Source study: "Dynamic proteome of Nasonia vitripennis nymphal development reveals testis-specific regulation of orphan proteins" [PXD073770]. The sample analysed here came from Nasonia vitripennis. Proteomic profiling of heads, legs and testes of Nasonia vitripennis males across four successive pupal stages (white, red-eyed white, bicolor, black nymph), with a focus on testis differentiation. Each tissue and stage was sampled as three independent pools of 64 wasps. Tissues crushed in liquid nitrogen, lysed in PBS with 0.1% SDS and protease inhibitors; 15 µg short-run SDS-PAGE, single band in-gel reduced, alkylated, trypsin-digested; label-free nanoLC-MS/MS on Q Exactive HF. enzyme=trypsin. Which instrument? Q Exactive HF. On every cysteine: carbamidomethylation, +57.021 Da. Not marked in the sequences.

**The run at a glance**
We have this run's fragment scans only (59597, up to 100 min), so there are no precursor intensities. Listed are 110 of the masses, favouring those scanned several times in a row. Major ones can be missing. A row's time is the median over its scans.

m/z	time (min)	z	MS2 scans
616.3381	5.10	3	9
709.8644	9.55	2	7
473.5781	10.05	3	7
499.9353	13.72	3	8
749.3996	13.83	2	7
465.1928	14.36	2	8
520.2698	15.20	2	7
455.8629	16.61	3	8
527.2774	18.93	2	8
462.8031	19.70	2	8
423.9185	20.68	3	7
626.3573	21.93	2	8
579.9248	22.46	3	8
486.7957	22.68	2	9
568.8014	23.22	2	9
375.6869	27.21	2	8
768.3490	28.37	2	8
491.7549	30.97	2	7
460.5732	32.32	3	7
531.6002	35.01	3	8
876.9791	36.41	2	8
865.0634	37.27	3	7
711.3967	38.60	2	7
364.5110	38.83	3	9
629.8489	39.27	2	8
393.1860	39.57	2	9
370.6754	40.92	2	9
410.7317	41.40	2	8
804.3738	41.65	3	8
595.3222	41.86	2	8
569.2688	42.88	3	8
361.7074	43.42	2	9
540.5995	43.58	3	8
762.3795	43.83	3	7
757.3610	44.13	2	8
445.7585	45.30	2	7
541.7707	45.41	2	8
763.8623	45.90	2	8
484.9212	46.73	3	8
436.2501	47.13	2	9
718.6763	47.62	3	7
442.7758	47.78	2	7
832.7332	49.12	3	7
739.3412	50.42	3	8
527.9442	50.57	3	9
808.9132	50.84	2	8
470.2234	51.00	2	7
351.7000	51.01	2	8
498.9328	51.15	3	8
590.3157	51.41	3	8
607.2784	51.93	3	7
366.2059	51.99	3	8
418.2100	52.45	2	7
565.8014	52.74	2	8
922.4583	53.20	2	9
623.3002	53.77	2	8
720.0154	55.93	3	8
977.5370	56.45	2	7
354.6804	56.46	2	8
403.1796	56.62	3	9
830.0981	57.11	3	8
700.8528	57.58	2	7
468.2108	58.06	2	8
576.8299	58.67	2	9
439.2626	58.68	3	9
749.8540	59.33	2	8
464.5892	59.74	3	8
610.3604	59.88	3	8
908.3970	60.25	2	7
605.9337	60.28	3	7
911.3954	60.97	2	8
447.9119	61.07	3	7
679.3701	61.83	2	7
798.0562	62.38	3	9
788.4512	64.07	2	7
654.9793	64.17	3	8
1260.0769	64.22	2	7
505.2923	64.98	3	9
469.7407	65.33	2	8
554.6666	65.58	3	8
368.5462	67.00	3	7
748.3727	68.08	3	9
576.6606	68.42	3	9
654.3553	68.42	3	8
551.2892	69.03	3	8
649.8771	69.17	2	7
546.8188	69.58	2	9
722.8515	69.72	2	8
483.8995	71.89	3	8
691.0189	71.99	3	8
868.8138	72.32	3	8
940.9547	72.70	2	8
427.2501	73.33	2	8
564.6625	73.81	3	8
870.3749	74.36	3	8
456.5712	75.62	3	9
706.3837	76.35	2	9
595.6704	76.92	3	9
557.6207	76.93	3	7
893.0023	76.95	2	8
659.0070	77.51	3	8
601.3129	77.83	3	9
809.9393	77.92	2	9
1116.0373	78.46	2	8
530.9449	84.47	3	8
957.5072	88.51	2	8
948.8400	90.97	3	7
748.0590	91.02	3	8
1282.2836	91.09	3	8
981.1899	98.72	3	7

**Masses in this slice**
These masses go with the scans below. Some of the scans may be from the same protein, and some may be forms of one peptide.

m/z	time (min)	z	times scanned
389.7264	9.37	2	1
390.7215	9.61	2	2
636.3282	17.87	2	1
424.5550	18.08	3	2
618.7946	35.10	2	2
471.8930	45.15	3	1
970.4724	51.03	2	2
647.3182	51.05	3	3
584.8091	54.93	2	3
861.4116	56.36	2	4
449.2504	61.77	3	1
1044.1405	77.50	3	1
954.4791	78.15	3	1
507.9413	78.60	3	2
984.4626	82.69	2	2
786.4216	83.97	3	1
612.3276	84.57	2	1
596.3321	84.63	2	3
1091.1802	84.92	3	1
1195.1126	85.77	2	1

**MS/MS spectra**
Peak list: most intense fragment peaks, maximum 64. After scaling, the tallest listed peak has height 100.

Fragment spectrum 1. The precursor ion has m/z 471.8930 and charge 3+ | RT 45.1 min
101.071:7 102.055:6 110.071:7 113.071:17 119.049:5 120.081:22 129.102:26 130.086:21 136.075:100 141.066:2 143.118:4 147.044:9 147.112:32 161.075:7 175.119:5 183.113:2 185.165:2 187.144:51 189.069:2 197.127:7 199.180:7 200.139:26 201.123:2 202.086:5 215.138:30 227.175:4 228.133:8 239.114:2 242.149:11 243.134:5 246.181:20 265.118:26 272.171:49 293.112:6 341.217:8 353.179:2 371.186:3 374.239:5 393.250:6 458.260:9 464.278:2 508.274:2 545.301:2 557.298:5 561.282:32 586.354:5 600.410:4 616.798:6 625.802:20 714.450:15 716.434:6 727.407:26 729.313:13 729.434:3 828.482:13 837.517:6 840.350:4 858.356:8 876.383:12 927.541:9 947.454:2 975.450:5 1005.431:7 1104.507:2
What each peak is: 147.112 [y1 +K], 246.181 [y2 +V], 393.250 [y3 +F], 197.127 [y3²⁺], 508.274 [y4 +D], 561.282 [y10²⁺], 625.802 [y11²⁺ +E], 293.112 [b2 +YE], 129.102 [y1-H2O], 130.086 [y1-NH3], 616.798 [y11-H2O²⁺], 265.118 [a2], 102.055 [immonium E], 120.081 [immonium F], 136.075 [immonium Y]
Candidate: YEGGRDLDDFVK
Estimated probability: 99%

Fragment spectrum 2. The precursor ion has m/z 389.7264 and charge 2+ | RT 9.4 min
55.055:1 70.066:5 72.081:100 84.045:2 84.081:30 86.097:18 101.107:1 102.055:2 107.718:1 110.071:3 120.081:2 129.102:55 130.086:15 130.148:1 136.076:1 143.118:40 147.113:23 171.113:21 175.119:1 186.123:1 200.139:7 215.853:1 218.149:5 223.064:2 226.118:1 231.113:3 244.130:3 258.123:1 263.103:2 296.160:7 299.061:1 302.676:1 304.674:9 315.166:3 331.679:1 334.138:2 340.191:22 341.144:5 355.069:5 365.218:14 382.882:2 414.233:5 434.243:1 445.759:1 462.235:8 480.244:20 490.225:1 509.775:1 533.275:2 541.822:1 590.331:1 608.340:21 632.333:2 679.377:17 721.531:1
What each peak is: 147.113 [y1 +K], 218.149 [y2 +A], 365.218 [y3 +F], 480.244 [y4 +D], 608.340 [y5 +K], 304.674 [y5²⁺], 679.377 [y6 +A], 340.191 [y6²⁺], 171.113 [b2 +VA], 414.233 [b4 +KD], 632.333 [b6 +FA], 129.102 [y1-H2O], 130.086 [y1-NH3], 200.139 [y2-H2O], 462.235 [y4-H2O], 590.331 [y5-H2O], 296.160 [y5-NH3²⁺], 331.679 [y6-NH3²⁺], 143.118 [a2], 244.130 [internal-KD], 263.103 [internal-DF], 315.166 [internal-AKD], 334.138 [internal-DFA], 72.081 [immonium V], 84.081 [immonium K-NH3], 101.107 [immonium K], 120.081 [immonium F]
Candidate: VAKDFAK
Estimated probability: 99%

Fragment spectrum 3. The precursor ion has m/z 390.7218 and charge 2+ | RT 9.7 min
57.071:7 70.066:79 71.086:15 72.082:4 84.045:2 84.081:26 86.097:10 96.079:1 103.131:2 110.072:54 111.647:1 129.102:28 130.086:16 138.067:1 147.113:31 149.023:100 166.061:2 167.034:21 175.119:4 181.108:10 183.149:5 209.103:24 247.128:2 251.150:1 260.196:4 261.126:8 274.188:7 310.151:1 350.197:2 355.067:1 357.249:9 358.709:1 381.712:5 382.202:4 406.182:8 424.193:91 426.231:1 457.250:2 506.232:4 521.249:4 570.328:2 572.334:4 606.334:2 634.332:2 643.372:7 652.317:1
What each peak is: 147.113 [y1 +K], 260.196 [y2 +L], 357.249 [y3 +P], 572.334 [y5 +TN], 643.372 [y6 +A], 209.103 [b2 +HA], 310.151 [b3 +T], 424.193 [b4 +N], 521.249 [b5 +P], 261.126 [b5²⁺], 634.332 [b6 +L], 129.102 [y1-H2O], 130.086 [y1-NH3], 406.182 [b4-H2O], 181.108 [a2], 606.334 [a6], 381.712 [prec-H2O²⁺], 426.231 [internal-TNPL], 70.066 [immonium P], 84.081 [immonium K-NH3], 86.097 [immonium L/I], 110.072 [immonium H]
Candidate: HATNPLK
Estimated probability: 99%

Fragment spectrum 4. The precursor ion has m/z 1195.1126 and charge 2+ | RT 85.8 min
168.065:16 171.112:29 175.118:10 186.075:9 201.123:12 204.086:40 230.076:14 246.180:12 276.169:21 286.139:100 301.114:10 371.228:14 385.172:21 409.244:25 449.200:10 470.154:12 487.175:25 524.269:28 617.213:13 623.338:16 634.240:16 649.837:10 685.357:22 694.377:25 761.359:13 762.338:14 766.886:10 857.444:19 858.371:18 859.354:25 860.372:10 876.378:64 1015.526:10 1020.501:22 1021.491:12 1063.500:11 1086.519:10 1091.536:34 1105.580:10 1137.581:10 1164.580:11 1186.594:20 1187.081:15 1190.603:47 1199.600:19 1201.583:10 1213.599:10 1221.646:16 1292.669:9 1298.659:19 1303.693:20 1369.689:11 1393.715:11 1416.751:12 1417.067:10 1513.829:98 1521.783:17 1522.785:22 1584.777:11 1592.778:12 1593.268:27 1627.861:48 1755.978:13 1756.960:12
What each peak is: 246.180 [y2 +VK], 409.244 [y3 +Y], 524.269 [y4 +D], 623.338 [y5 +V], 694.377 [y6 +A], 857.444 [y7 +Y], 1020.501 [y8 +Y], 1091.536 [y9 +A], 1190.603 [y10 +V], 1303.693 [y11 +I], 1416.751 [y12 +L], 1513.829 [y13 +P], 1627.861 [y14 +N], 1755.978 [y15 +K], 1137.581 [y20²⁺], 230.076 [b2 +DN], 301.114 [b3 +A], 487.175 [b5 +GE], 634.240 [b6 +F], 762.338 [b7 +K], 876.378 [b8 +N], 1086.519 [b10 +PL], 1199.600 [b11 +I], 1298.659 [b12 +V], 649.837 [b12²⁺], 1369.689 [b13 +A], 685.357 [b13²⁺], 766.886 [b14²⁺ +Y], 470.154 [b5-NH3], 617.213 [b6-NH3], 858.371 [b8-H2O], 859.354 [b8-NH3], 1063.500 [b19-H2O²⁺], 1186.594 [prec-NH3²⁺], 171.112 [internal-VA], 276.169 [internal-FK], 286.139 [internal-AVD], 449.200 [internal-YAVD]
Candidate: DNAGEFKNPLIVAYYAVDYVK
Estimated probability: 99%

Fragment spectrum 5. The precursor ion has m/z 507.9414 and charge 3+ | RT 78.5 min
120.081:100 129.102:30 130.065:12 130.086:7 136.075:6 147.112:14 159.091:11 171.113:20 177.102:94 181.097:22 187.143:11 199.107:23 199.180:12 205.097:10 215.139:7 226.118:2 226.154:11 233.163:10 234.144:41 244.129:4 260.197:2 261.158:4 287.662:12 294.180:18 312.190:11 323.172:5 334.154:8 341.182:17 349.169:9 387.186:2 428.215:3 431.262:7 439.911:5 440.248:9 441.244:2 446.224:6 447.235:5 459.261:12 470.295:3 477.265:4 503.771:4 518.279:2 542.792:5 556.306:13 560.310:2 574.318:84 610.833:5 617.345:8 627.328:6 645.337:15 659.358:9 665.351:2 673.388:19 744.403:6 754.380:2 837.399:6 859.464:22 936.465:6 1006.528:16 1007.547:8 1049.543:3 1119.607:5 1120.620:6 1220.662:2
What each peak is: 147.112 [y1 +K], 234.144 [y2 +S], 349.169 [y3 +D], 477.265 [y4 +K], 574.318 [y5 +P], 287.662 [y5²⁺], 673.388 [y6 +V], 859.464 [y7 +W], 1006.528 [y8 +F], 503.771 [y8²⁺], 1119.607 [y9 +L], 560.310 [y9²⁺], 1220.662 [y10 +T], 610.833 [y10²⁺], 659.358 [y11²⁺ +P], 439.911 [y11³⁺], 205.097 [b2 +GF], 129.102 [y1-H2O], 130.086 [y1-NH3], 459.261 [y4-H2O], 556.306 [y5-H2O], 645.337 [b6-H2O], 177.102 [a2], 171.113 [internal-PT-CO], 181.097 [internal-PT-H2O], 187.143 [internal-TL-CO], 199.107 [internal-PT], 215.139 [internal-TL], 226.154 [internal-PK], 233.163 [internal-LF-CO], 244.129 [internal-KD], 261.158 [internal-LF], 294.180 [internal-PTL-H2O], 312.190 [internal-PTL], 334.154 [internal-FW], 341.182 [internal-PKD], 428.215 [internal-PKDS], 440.248 [internal-VPKD], 447.235 [internal-LFW], 744.403 [internal-PTLFWV], 120.081 [immonium F], 159.091 [immonium W]
Candidate: GFPTLFWVPKDSK
Estimated probability: 99%
Probable co-eluting peptide: LLDKLVGDFIEEK, 3+, precursor 506.95. Ions: 470.295 [b4], 518.279 [y4], 665.351 [y5], 837.399 [y7], 936.465 [y8], 1049.543 [y9]

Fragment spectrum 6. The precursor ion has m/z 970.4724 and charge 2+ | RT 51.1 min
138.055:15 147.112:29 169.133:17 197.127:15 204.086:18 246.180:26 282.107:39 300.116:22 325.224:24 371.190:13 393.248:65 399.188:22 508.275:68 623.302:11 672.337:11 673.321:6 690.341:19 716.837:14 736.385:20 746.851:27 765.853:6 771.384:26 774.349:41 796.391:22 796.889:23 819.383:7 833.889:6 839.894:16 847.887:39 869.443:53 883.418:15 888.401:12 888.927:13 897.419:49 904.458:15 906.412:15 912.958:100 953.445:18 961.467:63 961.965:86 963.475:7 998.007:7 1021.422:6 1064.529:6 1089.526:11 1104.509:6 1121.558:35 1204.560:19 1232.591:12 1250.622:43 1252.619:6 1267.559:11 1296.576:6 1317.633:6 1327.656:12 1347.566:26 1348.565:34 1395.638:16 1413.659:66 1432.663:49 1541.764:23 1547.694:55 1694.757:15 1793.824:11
Relative to scan 1, this peptide measures about 526.27 Da heavier. Recurring here: that scan's y1, y2, y3 and y4. Moved by the same mass: that scan's b2 to 819.383 (b7 here).
What each peak is: 147.112 [y1 +K], 246.180 [y2 +V], 393.248 [y3 +F], 508.275 [y4 +D], 623.302 [y5 +D], 736.385 [y6 +L], 1064.529 [y9 +GRD], 1121.558 [y10 +G], 1413.659 [y12 +YE], 1541.764 [y13 +K], 771.384 [y13²⁺], 869.443 [y15²⁺ +PV], 912.958 [y16²⁺ +S], 300.116 [b3 +DSP], 399.188 [b4 +V], 690.341 [b6 +KY], 819.383 [b7 +E], 1089.526 [b10 +GGR], 1204.560 [b11 +D], 1317.633 [b12 +L], 1432.663 [b13 +D], 716.837 [b13²⁺], 1547.694 [b14 +D], 774.349 [b14²⁺], 1694.757 [b15 +F], 847.887 [b15²⁺], 1793.824 [b16 +V], 897.419 [b16²⁺], 1232.591 [y11-H2O], 1395.638 [y12-H2O], 282.107 [b3-H2O], 672.337 [b6-H2O], 673.321 [b6-NH3], 888.401 [b16-H2O²⁺], 371.190 [a4], 961.467 [prec-H2O²⁺], 961.965 [prec-NH3²⁺], 169.133 [internal-PV-CO], 197.127 [internal-PV], 325.224 [internal-PVK]
Candidate: DSPVKYEGGRDLDDFVK
Estimated probability: 99%

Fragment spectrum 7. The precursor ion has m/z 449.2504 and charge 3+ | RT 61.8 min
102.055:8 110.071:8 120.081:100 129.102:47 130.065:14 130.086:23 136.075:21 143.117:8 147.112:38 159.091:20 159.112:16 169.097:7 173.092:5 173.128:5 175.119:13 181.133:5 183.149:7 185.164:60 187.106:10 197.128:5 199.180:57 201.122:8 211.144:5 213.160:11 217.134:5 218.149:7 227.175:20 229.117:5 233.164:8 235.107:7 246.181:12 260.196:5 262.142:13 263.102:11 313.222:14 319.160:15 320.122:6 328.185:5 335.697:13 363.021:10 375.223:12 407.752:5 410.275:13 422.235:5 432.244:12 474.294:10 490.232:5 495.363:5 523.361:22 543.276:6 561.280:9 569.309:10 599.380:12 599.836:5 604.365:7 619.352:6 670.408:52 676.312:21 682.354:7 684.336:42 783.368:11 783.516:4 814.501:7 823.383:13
What each peak is: 147.112 [y1 +K], 262.142 [y2 +D], 319.160 [y3 +G], 432.244 [y4 +L], 561.280 [y5 +E], 676.312 [y6 +D], 823.383 [y7 +F], 313.222 [b3 +KLA], 410.275 [b4 +P], 523.361 [b5 +I], 129.102 [y1-H2O], 130.086 [y1-NH3], 543.276 [y5-H2O], 197.128 [b4-NH3²⁺], 495.363 [a5], 102.055 [immonium E], 120.081 [immonium F]
Candidate: KLAPIFDELGDK
Estimated probability: 99%
Probable co-eluting peptide: LVDFGFAK, 2+, precursor 448.75. Ions: 213.160 [b2], 218.149 [y2], 328.185 [b3], 422.235 [y4], 569.309 [y5], 684.336 [y6]

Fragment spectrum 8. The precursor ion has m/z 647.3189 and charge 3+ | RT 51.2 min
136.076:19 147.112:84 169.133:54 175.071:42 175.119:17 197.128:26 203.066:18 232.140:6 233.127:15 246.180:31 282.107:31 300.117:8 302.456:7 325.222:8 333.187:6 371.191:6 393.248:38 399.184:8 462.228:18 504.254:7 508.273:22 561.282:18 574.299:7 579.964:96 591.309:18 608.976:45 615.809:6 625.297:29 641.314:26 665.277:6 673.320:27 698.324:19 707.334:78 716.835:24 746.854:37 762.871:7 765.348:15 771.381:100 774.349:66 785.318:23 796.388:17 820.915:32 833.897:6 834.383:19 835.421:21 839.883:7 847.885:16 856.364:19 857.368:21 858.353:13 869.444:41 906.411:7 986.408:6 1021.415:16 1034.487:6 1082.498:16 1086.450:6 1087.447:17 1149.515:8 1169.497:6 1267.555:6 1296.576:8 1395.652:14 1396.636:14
Same neutral mass as scan 6, at another charge and at about the same time. The peaks in common include that scan's b14²⁺, b15²⁺, y1, y2, y3, y4, y13²⁺ and y15²⁺.
What each peak is: 147.112 [y1 +K], 246.180 [y2 +V], 393.248 [y3 +F], 197.128 [y3²⁺], 508.273 [y4 +D], 504.254 [y8²⁺], 561.282 [y10²⁺ +GG], 707.334 [y12²⁺ +YE], 771.381 [y13²⁺ +K], 820.915 [y14²⁺ +V], 869.444 [y15²⁺ +P], 579.964 [y15³⁺], 608.976 [y16³⁺ +S], 203.066 [b2 +DS], 300.117 [b3 +P], 399.184 [b4 +V], 716.835 [b13²⁺], 774.349 [b14²⁺ +D], 847.885 [b15²⁺ +F], 834.383 [y7-NH3], 1395.652 [y12-H2O], 1396.636 [y12-NH3], 698.324 [y12-H2O²⁺], 762.871 [y13-NH3²⁺], 282.107 [b3-H2O], 673.320 [b6-NH3], 765.348 [b14-H2O²⁺], 175.071 [a2], 371.191 [a4], 641.314 [prec-H2O³⁺], 325.222 [internal-PVK], 136.076 [immonium Y]
Candidate: DSPVKYEGGRDLDDFVK
Estimated probability: 99%

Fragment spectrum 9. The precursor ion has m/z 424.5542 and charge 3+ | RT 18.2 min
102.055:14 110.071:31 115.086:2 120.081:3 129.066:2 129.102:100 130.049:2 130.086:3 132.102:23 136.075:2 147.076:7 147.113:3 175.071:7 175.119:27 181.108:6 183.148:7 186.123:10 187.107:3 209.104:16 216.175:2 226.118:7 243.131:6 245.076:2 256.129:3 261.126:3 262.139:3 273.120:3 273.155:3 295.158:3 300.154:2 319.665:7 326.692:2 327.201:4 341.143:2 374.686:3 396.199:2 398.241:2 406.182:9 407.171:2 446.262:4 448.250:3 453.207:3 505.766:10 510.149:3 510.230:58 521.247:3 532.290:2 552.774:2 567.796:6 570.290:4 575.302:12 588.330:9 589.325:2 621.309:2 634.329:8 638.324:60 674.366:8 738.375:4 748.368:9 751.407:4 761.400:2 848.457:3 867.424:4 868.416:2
Compared with scan 3, the neutral mass is about 491.21 Da heavier. Shared peaks include that scan's b2, b5, b5²⁺ and b6. Shifted by that mass: scan 3's y1 to 638.324 (y5 here), y2 to 751.407 (y6 here), y3 to 848.457 (y7 here).
What each peak is: 175.119 [y1 +R], 453.207 [y3 +YD], 510.230 [y4 +G], 638.324 [y5 +K], 319.665 [y5²⁺], 751.407 [y6 +L], 848.457 [y7 +P], 567.796 [y10²⁺ +ATN], 209.104 [b2 +HA], 521.247 [b5 +TNP], 261.126 [b5²⁺], 634.329 [b6 +L], 273.120 [y2-NH3], 406.182 [b4-H2O], 407.171 [b4-NH3], 181.108 [a2], 186.123 [internal-KG], 110.071 [immonium H], 136.075 [immonium Y]
Candidate: HATNPLKGYDR
Estimated probability: 99%
Probable co-eluting peptide: SSVEAIDK, 2+, precursor 424.72. Ions: 147.113 [y1], 175.071 [b2], 262.139 [y2], 446.262 [y4], 575.302 [y5], 674.366 [y6], 761.400 [y7]

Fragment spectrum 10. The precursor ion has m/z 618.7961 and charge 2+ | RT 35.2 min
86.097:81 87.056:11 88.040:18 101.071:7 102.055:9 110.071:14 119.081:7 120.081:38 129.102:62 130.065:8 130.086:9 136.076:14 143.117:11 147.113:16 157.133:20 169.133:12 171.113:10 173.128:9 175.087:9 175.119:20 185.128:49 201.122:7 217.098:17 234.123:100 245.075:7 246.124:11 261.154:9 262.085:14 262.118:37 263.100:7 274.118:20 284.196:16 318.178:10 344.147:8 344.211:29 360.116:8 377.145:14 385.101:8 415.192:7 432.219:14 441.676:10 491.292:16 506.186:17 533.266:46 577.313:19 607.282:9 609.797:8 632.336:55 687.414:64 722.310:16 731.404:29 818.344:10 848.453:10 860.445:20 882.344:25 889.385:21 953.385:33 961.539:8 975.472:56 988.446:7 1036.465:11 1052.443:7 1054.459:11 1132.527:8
What each peak is: 147.113 [y1 +K], 318.178 [y3 +NG], 432.219 [y4 +N], 533.266 [y5 +T], 632.336 [y6 +V], 731.404 [y7 +V], 860.445 [y8 +E], 975.472 [y9 +D], 262.118 [b2 +NF], 377.145 [b3 +D], 506.186 [b4 +E], 129.102 [y1-H2O], 130.086 [y1-NH3], 415.192 [y4-NH3], 360.116 [b3-NH3], 87.056 [a1], 234.123 [a2], 88.040 [immonium D], 102.055 [immonium E], 120.081 [immonium F]
Candidate: NFDEVVTNNGK
Estimated probability: 99%

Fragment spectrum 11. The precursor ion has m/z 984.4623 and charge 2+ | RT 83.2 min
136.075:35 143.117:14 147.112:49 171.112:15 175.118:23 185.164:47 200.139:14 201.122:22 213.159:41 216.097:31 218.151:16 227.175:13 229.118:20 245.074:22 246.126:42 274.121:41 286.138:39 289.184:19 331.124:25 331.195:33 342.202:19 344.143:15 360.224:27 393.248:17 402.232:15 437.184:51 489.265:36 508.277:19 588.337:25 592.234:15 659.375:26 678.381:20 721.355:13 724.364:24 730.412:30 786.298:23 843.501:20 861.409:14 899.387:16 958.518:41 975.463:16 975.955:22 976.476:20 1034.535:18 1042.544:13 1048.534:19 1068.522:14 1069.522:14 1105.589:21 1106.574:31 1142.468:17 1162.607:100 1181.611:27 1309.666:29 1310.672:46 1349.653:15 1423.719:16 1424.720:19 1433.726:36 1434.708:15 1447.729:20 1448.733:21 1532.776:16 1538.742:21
What each peak is: 147.112 [y1 +K], 393.248 [y3 +FV], 508.277 [y4 +D], 678.381 [y6 +GI], 1068.522 [y9 +NEF], 1181.611 [y10 +L], 1310.672 [y11 +E], 1447.729 [y12 +H], 724.364 [y12²⁺], 245.074 [b2 +DE], 786.298 [b6], 899.387 [b7 +L], 1142.468 [b9 +NE], 975.463 [prec-NH3²⁺], 286.138 [internal-GID], 1069.522 [y9 isotope], 1448.733 [y12 isotope]
Candidate: DEFQHELNEFGIDFVK selected as M+1
Estimated probability: 99%

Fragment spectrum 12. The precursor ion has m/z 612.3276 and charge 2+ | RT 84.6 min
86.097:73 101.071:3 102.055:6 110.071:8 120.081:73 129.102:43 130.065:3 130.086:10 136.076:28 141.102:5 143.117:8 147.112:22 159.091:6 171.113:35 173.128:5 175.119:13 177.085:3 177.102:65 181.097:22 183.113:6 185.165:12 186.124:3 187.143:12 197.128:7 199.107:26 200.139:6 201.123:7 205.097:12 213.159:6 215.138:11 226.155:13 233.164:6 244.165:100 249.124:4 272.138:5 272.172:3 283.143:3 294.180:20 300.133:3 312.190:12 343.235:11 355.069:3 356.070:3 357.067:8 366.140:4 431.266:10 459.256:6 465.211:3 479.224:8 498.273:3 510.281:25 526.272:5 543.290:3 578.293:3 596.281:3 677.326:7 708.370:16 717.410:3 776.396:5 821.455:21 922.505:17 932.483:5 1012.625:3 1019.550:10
Against scan 5, the neutral mass is about 298.16 Da lighter. Recurring here: scan 5's b2 and y1. Moved by the same mass, divided by the ion's charge: that scan's y8 to 708.370 (y5 here), y9 to 821.455 (y6 here), y10 to 922.505 (y7 here), y11²⁺ to 510.281 (y8²⁺ here).
What each peak is: 147.112 [y1 +K], 244.165 [y2 +P], 343.235 [y3 +V], 708.370 [y5 +FW[Dioxidation]], 821.455 [y6 +L], 922.505 [y7 +T], 1019.550 [y8 +P], 510.281 [y8²⁺], 205.097 [b2 +GF], 129.102 [y1-H2O], 130.086 [y1-NH3], 226.155 [y2-H2O], 543.290 [y4-H2O], 498.273 [b5-H2O], 177.102 [a2], 171.113 [internal-PT-CO], 181.097 [internal-PT-H2O], 187.143 [internal-TL-CO], 197.128 [internal-VP], 199.107 [internal-PT], 215.138 [internal-TL], 294.180 [internal-PTL-H2O], 312.190 [internal-PTL], 459.256 [internal-FPTL], 465.211 [internal-FW[Dioxidation]V], 578.293 [internal-LFW[Dioxidation]V], 677.326 [internal-PTLFW[Dioxidation]], 776.396 [internal-PTLFW[Dioxidation]V], 86.097 [immonium L/I], 120.081 [immonium F], 159.091 [immonium W]
Candidate: GFPTLFW[Dioxidation]VPK
Estimated probability: 90%

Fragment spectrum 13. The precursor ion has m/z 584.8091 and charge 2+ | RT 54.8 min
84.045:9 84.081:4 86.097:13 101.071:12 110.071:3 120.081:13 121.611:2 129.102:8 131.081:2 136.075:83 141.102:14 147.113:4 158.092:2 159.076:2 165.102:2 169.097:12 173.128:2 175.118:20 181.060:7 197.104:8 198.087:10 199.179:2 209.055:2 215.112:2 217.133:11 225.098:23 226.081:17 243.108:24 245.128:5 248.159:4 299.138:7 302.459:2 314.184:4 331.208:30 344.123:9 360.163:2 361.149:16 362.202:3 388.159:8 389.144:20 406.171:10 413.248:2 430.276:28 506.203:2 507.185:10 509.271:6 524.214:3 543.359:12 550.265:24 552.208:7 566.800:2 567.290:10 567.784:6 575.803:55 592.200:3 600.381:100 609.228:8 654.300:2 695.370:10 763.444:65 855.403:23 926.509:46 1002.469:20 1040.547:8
What each peak is: 175.118 [y1 +R], 331.208 [y3 +GV], 430.276 [y4 +V], 543.359 [y5 +L], 600.381 [y6 +G], 763.444 [y7 +Y], 926.509 [y8 +Y], 1040.547 [y9 +N], 243.108 [b2 +QN], 406.171 [b3 +Y], 158.092 [y1-NH3], 314.184 [y3-NH3], 413.248 [y4-NH3], 225.098 [b2-H2O], 226.081 [b2-NH3], 388.159 [b3-H2O], 389.144 [b3-NH3], 552.208 [b4-NH3], 609.228 [b5-NH3], 101.071 [a1], 215.112 [a2], 575.803 [prec-H2O²⁺], 84.045 [immonium Q-NH3], 86.097 [immonium L/I], 136.075 [immonium Y]
Candidate: QNYYGLVGVR
Estimated probability: 99%
Probable co-eluting peptide: APFCSVFNTK, 2+, precursor 585.78. Ions: 147.113 [y1], 169.097 [b2], 248.159 [y2], 362.202 [y3], 509.271 [y4], 695.370 [y6], 855.403 [y7], 1002.469 [y8]

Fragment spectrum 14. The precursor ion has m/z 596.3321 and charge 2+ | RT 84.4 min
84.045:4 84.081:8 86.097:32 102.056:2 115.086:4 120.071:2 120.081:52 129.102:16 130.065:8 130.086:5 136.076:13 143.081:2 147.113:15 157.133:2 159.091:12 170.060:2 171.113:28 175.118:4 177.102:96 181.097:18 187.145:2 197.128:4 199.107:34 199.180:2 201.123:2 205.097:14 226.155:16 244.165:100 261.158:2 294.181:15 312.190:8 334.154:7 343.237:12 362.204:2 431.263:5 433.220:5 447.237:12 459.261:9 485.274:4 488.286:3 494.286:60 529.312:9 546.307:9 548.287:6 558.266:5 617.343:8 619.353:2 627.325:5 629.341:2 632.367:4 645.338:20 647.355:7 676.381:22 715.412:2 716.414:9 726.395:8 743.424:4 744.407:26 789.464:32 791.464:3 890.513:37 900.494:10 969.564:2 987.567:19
Against scan 12, this peptide measures about 31.99 Da lighter. Shared peaks include scan 12's b2, y1, y2 and y3. Moved by the same mass, divided by the ion's charge: that scan's y5 to 676.381, y6 to 789.464, y7 to 890.513, y8 to 987.567, y8²⁺ to 494.286.
What each peak is: 147.113 [y1 +K], 244.165 [y2 +P], 343.237 [y3 +V], 529.312 [y4 +W], 676.381 [y5 +F], 789.464 [y6 +L], 890.513 [y7 +T], 987.567 [y8 +P], 494.286 [y8²⁺], 205.097 [b2 +GF], 129.102 [y1-H2O], 130.086 [y1-NH3], 226.155 [y2-H2O], 645.338 [b6-H2O], 177.102 [a2], 171.113 [internal-PT-CO], 181.097 [internal-PT-H2O], 197.128 [internal-VP], 199.107 [internal-PT], 261.158 [internal-LF], 294.181 [internal-PTL-H2O], 312.190 [internal-PTL], 334.154 [internal-FW], 433.220 [internal-FWV], 447.237 [internal-LFW], 459.261 [internal-FPTL], 546.307 [internal-LFWV], 548.287 [internal-TLFW], 744.407 [internal-PTLFWV], 84.081 [immonium K-NH3], 86.097 [immonium L/I], 120.081 [immonium F], 159.091 [immonium W]
Candidate: GFPTLFWVPK
Estimated probability: 99%

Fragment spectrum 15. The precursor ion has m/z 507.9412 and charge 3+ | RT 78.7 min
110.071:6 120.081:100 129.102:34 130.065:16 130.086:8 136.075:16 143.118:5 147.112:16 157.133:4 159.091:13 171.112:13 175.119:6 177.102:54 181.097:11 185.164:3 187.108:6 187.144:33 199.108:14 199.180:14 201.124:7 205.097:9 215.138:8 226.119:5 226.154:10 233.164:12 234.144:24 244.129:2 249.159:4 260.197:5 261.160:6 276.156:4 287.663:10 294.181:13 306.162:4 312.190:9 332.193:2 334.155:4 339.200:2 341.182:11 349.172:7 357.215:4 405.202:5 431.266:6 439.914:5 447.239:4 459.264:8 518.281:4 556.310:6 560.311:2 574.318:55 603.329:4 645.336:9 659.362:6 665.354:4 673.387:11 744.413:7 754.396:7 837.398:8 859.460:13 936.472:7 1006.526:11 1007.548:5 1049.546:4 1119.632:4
Same precursor as scan 5 and at about the same time. Shared peaks include that scan's y5, y5²⁺, y6, y7, y8, y9²⁺, y11²⁺ and y11³⁺.
What each peak is: 147.112 [y1 +K], 234.144 [y2 +S], 349.172 [y3 +D], 574.318 [y5 +PK], 287.663 [y5²⁺], 673.387 [y6 +V], 859.460 [y7 +W], 1006.526 [y8 +F], 560.311 [y9²⁺ +L], 659.362 [y11²⁺ +PT], 439.914 [y11³⁺], 205.097 [b2 +GF], 129.102 [y1-H2O], 130.086 [y1-NH3], 556.310 [y5-H2O], 645.336 [b6-H2O], 177.102 [a2], 171.112 [internal-PT-CO], 181.097 [internal-PT-H2O], 187.144 [internal-TL-CO], 199.108 [internal-PT], 215.138 [internal-TL], 226.154 [internal-PK], 233.164 [internal-LF-CO], 244.129 [internal-KD], 261.160 [internal-LF], 294.181 [internal-PTL-H2O], 306.162 [internal-FW-CO], 312.190 [internal-PTL], 334.155 [internal-FW], 341.182 [internal-PKD], 447.239 [internal-LFW], 120.081 [immonium F], 159.091 [immonium W]
Candidate: GFPTLFWVPKDSK
Estimated probability: 99%

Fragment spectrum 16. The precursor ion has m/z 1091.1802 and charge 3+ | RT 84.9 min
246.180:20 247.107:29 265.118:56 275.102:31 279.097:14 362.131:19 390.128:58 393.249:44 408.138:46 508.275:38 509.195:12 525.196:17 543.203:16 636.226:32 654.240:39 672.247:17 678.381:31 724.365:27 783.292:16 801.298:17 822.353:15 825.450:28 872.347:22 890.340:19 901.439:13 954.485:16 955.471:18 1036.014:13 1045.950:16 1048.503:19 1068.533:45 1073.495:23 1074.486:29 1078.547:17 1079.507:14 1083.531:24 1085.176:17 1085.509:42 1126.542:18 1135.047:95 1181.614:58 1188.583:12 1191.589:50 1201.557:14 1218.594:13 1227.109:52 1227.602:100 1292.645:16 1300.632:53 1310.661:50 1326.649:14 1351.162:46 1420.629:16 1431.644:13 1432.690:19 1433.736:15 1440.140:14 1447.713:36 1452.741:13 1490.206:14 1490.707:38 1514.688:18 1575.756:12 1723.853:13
What each peak is: 246.180 [y2 +VK], 393.249 [y3 +F], 508.275 [y4 +D], 678.381 [y6 +GI], 825.450 [y7 +F], 954.485 [y8 +E], 1068.533 [y9 +N], 1181.614 [y10 +L], 1310.661 [y11 +E], 1447.713 [y12 +H], 724.365 [y12²⁺], 1575.756 [y13 +Q], 1135.047 [y19²⁺], 1191.589 [y20²⁺ +I], 1227.109 [y21²⁺ +A], 1300.632 [y22²⁺ +F], 1351.162 [y23²⁺ +T], 1432.690 [y24²⁺ +Y], 1490.206 [y25²⁺ +D], 408.138 [b3 +EYD], 672.247 [b5 +YT], 1420.629 [b12], 1045.950 [b17²⁺], 1440.140 [b24²⁺], 1292.645 [y11-H2O], 1126.542 [y19-NH3²⁺], 1218.594 [y21-NH3²⁺], 275.102 [b2-H2O], 390.128 [b3-H2O], 654.240 [b5-H2O], 801.298 [b6-H2O], 872.347 [b7-H2O], 265.118 [a2], 1085.176 [prec-H2O³⁺], 1085.509 [prec-NH3³⁺], 279.097 [internal-YD], 1227.602 [y21²⁺ isotope], 1490.707 [y25²⁺ isotope]
Candidate: EYDYTFAISSKDEFQHELNEFGIDFVK
Estimated probability: 99%

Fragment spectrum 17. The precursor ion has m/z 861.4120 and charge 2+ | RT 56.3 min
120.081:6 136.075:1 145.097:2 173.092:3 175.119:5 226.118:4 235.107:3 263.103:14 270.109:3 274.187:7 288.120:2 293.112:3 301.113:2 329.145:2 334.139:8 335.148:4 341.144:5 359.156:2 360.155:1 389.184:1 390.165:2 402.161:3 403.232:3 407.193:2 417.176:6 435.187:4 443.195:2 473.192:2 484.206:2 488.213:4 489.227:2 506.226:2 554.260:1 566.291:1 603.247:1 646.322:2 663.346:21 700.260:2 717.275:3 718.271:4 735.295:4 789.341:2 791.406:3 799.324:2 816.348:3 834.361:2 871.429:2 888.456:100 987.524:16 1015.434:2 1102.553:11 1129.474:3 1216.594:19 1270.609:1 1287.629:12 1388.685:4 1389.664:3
What each peak is: 175.119 [y1 +R], 274.187 [y2 +V], 403.232 [y3 +E], 566.291 [y4 +Y], 663.346 [y5 +P], 791.406 [y6 +Q], 888.456 [y7 +P], 987.524 [y8 +V], 1102.553 [y9 +D], 1216.594 [y10 +N], 1287.629 [y11 +A], 1388.685 [y12 +T], 263.103 [b2 +FD], 334.139 [b3 +A], 435.187 [b4 +T], 506.226 [b5 +A], 735.295 [b7 +ND], 834.361 [b8 +V], 646.322 [y5-NH3], 871.429 [y7-NH3], 1270.609 [y11-NH3], 417.176 [b4-H2O], 488.213 [b5-H2O], 603.247 [b6-NH3], 718.271 [b7-NH3], 816.348 [b8-H2O], 235.107 [a2], 407.193 [a4], 145.097 [internal-AT-CO], 173.092 [internal-AT], 226.118 [internal-PQ], 270.109 [internal-DAT-H2O], 288.120 [internal-DAT], 293.112 [internal-YE], 301.113 [internal-AND], 329.145 [internal-NDV], 359.156 [internal-DATA], 389.184 [internal-QPY], 390.165 [internal-PYE], 402.161 [internal-TAND], 120.081 [immonium F], 136.075 [immonium Y]
Candidate: FDATANDVPQPYEVR
Estimated probability: 99%

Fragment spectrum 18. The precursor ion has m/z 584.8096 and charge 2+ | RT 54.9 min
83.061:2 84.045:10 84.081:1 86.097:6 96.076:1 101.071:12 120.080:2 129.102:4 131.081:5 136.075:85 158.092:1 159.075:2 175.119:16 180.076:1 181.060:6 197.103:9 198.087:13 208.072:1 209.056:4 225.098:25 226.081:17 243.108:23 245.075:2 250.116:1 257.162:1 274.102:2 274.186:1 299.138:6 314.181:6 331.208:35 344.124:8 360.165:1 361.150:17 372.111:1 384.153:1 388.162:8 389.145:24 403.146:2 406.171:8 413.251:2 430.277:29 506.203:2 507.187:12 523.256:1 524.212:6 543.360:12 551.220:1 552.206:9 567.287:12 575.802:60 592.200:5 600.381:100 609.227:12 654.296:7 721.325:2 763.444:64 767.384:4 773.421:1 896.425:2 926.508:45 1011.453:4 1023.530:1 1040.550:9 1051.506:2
The same precursor as scan 13 and at about the same time. Recurring here: scan 13's y1, y3, y4, y5, y6, y7, y8 and y9.
What each peak is: 175.119 [y1 +R], 274.186 [y2 +V], 331.208 [y3 +G], 430.277 [y4 +V], 543.360 [y5 +L], 600.381 [y6 +G], 763.444 [y7 +Y], 926.508 [y8 +Y], 1040.550 [y9 +N], 243.108 [b2 +QN], 406.171 [b3 +Y], 158.092 [y1-NH3], 257.162 [y2-NH3], 314.181 [y3-NH3], 413.251 [y4-NH3], 1023.530 [y9-NH3], 225.098 [b2-H2O], 226.081 [b2-NH3], 388.162 [b3-H2O], 389.145 [b3-NH3], 551.220 [b4-H2O], 552.206 [b4-NH3], 609.227 [b5-NH3], 721.325 [b6-H2O], 101.071 [a1], 575.802 [prec-H2O²⁺], 384.153 [internal-YYG], 84.045 [immonium Q-NH3], 86.097 [immonium L/I], 136.075 [immonium Y]
Candidate: QNYYGLVGVR
Estimated probability: 99%

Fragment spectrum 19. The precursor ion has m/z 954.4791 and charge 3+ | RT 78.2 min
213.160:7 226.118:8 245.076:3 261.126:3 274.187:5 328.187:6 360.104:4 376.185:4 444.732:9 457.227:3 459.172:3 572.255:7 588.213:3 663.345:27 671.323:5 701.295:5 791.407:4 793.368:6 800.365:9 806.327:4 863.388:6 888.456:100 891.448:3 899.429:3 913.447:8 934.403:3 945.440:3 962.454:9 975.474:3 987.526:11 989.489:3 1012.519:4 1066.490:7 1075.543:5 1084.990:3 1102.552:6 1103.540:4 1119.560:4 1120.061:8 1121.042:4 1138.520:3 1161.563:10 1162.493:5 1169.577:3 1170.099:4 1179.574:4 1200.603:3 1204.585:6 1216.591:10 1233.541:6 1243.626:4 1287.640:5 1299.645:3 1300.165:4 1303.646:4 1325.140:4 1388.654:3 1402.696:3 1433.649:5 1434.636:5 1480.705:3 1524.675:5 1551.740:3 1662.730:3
Compared with scan 17, the neutral mass is about 1139.61 Da heavier. The peaks in common include scan 17's y2, y5, y6, y7, y8, y9, y10 and y11. Moved by the same mass: that scan's b2 to 1402.696 (b12 here).
What each peak is: 274.187 [y2 +VR], 663.345 [y5 +PYE], 791.407 [y6 +Q], 888.456 [y7 +P], 444.732 [y7²⁺], 987.526 [y8 +V], 1102.552 [y9 +D], 1216.591 [y10 +N], 1287.640 [y11 +A], 1325.140 [y23²⁺], 213.160 [b2 +LV], 328.187 [b3 +D], 457.227 [b4 +E], 572.255 [b5 +D], 671.323 [b6 +V], 800.365 [b7 +E], 913.447 [b8 +I], 1012.519 [b9 +V], 1402.696 [b12 +KFD], 226.118 [internal-PQ], 245.076 [internal-DE], 360.104 [internal-DED], 459.172 [internal-VDED]
Candidate: LVDEDVEIVKFDATANDVPQPYEVR
Estimated probability: 99%

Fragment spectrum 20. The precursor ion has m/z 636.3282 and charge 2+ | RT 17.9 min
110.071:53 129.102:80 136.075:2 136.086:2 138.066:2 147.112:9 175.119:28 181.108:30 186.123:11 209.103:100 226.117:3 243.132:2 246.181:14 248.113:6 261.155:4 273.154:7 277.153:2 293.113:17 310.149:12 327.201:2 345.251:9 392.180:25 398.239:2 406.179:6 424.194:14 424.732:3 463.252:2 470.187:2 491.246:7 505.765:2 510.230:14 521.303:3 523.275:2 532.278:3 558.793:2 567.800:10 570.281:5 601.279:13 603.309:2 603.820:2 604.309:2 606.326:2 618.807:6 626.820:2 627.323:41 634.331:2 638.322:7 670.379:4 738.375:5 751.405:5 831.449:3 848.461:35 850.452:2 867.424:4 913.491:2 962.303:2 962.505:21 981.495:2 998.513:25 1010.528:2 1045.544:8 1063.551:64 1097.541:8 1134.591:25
Same neutral mass as scan 9, at another charge and at about the same time. The peaks in common include that scan's b2, b6, y1, y4, y5, y6, y7 and y10²⁺.
What each peak is: 175.119 [y1 +R], 510.230 [y4 +GYD], 638.322 [y5 +K], 751.405 [y6 +L], 848.461 [y7 +P], 424.732 [y7²⁺], 962.505 [y8 +N], 1063.551 [y9 +T], 532.278 [y9²⁺], 1134.591 [y10 +A], 567.800 [y10²⁺], 209.103 [b2 +HA], 310.149 [b3 +T], 424.194 [b4 +N], 634.331 [b6 +PL], 1097.541 [b10], 1045.544 [y9-H2O], 523.275 [y9-H2O²⁺], 558.793 [y10-H2O²⁺], 406.179 [b4-H2O], 181.108 [a2], 627.323 [prec-H2O²⁺], 186.123 [internal-KG], 110.071 [immonium H], 136.075 [immonium Y]
Candidate: HATNPLKGYDR
Estimated probability: 99%
Probable co-eluting peptide: SGKPTKAPQDEL, 2+, precursor 635.84. Ions: 273.154 [b3], 601.279 [y5], 998.513 [y9], 1010.528 [b10]

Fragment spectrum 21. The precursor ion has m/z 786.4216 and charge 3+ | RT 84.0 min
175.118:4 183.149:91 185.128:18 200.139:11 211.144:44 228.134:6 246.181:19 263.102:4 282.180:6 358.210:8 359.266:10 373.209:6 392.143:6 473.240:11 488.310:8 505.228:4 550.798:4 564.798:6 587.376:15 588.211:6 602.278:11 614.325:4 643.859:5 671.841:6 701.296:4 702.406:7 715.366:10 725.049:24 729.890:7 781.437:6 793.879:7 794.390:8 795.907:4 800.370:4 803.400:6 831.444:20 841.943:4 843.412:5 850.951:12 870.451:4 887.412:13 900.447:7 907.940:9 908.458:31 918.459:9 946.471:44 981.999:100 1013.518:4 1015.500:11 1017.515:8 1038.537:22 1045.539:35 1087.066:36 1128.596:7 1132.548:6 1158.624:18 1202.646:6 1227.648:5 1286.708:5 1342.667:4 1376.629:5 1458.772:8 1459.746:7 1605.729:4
What each peak is: 246.181 [y2 +VK], 359.266 [y3 +I], 488.310 [y4 +E], 587.376 [y5 +V], 702.406 [y6 +D], 831.444 [y7 +E], 946.471 [y8 +D], 1045.539 [y9 +V], 1158.624 [y10 +L], 1286.708 [y11 +K], 643.859 [y11²⁺], 1458.772 [y13 +GD], 729.890 [y13²⁺], 850.951 [y15²⁺ +EL], 908.458 [y16²⁺ +D], 981.999 [y17²⁺ +F], 1038.537 [y18²⁺ +I], 1087.066 [y19²⁺ +P], 725.049 [y19³⁺], 185.128 [b2 +LA], 282.180 [b3 +P], 841.943 [y15-H2O²⁺], 183.149 [internal-PI-CO], 211.144 [internal-PI], 263.102 [internal-FD], 358.210 [internal-PIF], 392.143 [internal-FDE], 473.240 [internal-PIFD], 505.228 [internal-IFDE], 602.278 [internal-PIFDE], 715.366 [internal-PIFDEL]
Candidate: LAPIFDELGDKLVDEDVEIVK
Estimated probability: 99%

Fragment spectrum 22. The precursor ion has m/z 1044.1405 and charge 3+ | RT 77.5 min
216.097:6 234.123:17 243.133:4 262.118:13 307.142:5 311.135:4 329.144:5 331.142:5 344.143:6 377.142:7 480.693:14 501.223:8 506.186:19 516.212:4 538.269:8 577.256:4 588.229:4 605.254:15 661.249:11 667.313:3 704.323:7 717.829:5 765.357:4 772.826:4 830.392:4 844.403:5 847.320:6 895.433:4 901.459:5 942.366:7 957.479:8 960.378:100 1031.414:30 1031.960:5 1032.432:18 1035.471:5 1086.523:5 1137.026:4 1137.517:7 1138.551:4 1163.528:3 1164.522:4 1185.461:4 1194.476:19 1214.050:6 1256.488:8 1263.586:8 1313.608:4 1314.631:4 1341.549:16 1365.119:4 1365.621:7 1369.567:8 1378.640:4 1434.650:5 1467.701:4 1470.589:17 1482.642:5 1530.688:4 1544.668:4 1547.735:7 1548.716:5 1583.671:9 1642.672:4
Compared with scan 10, this peptide measures about 1893.82 Da heavier. Recurring here: that scan's b2, b3 and b4.
What each peak is: 307.142 [y2 +CK], 501.223 [y4 +GH], 661.249 [y5 +C], 960.378 [y7 +PW[Oxidation]], 480.693 [y7²⁺], 1031.414 [y8 +A], 516.212 [y8²⁺], 1194.476 [y9 +Y], 1341.549 [y10 +F], 1470.589 [y11 +E], 1583.671 [y12 +I], 1163.528 [y19²⁺], 1214.050 [y20²⁺ +T], 1263.586 [y21²⁺ +V], 262.118 [b2 +NF], 377.142 [b3 +D], 506.186 [b4 +E], 605.254 [b5 +V], 704.323 [b6 +V], 667.313 [b12²⁺], 1434.650 [b13 +T], 717.829 [b13²⁺], 1547.735 [b14 +L], 895.433 [b16²⁺ +IE], 588.229 [b5-NH3], 1530.688 [b14-NH3], 765.357 [b14-H2O²⁺], 234.123 [a2], 216.097 [internal-TN], 243.133 [internal-IE], 344.143 [internal-DEV]
Candidate: NFDEVVTNNGKDTLIEFYAPW[Oxidation]CGHCK
Estimated probability: 80%
Other contenders: NFDEVVTNNGKDTLIEFYAP[Oxidation]WCGHCK (10%)
These differ only in where the modification sits.

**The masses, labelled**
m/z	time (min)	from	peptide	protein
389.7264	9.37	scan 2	VAKDFAK	Protein disulfide-isomerase (A0A7M7G183)
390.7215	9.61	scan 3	HATNPLK	Protein disulfide-isomerase (A0A7M7G183)
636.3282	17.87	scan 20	HATNPLKGYDR	Protein disulfide-isomerase (A0A7M7G183)
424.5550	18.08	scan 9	HATNPLKGYDR	Protein disulfide-isomerase (A0A7M7G183)
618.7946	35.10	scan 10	NFDEVVTNNGK	Protein disulfide-isomerase (A0A7M7G183)
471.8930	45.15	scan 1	YEGGRDLDDFVK	Protein disulfide-isomerase (A0A7M7G183)
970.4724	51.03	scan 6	DSPVKYEGGRDLDDFVK	Protein disulfide-isomerase (A0A7M7G183)
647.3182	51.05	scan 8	DSPVKYEGGRDLDDFVK	Protein disulfide-isomerase (A0A7M7G183)
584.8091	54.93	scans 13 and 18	QNYYGLVGVR	Protein disulfide-isomerase (A0A7M7G183)
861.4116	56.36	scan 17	FDATANDVPQPYEVR	Protein disulfide-isomerase (A0A7M7G183)
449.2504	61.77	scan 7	KLAPIFDELGDK	Protein disulfide-isomerase (A0A7M7G183)
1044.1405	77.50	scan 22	NFDEVVTNNGKDTLIEFYAPW[Oxidation]CGHCK (site uncertain)	Protein disulfide-isomerase (A0A7M7G183)
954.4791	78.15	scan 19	LVDEDVEIVKFDATANDVPQPYEVR	Protein disulfide-isomerase (A0A7M7G183)
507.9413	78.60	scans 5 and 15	GFPTLFWVPKDSK	Protein disulfide-isomerase (A0A7M7G183)
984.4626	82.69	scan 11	DEFQHELNEFGIDFVK selected as M+1	Protein disulfide-isomerase (A0A7M7G183)
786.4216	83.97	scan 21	LAPIFDELGDKLVDEDVEIVK	Protein disulfide-isomerase (A0A7M7G183)
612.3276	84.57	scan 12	GFPTLFW[Dioxidation]VPK	Protein disulfide-isomerase (A0A7M7G183)
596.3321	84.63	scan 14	GFPTLFWVPK	Protein disulfide-isomerase (A0A7M7G183)
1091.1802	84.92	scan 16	EYDYTFAISSKDEFQHELNEFGIDFVK	Protein disulfide-isomerase (A0A7M7G183)
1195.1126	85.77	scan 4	DNAGEFKNPLIVAYYAVDYVK	Protein disulfide-isomerase (A0A7M7G183)

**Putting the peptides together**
- Scans 1, 2, 3, 4, 5, 6, 7, 8, 9, 10, 11, 12, 13, 14, 15, 16, 17, 18, 19, 20, 21 and 22: 17 peptides of Protein disulfide-isomerase (A0A7M7G183). These scans cover residues 236-245, 248-268, 283-316, 379-471 and 476-486 of its 498 residues.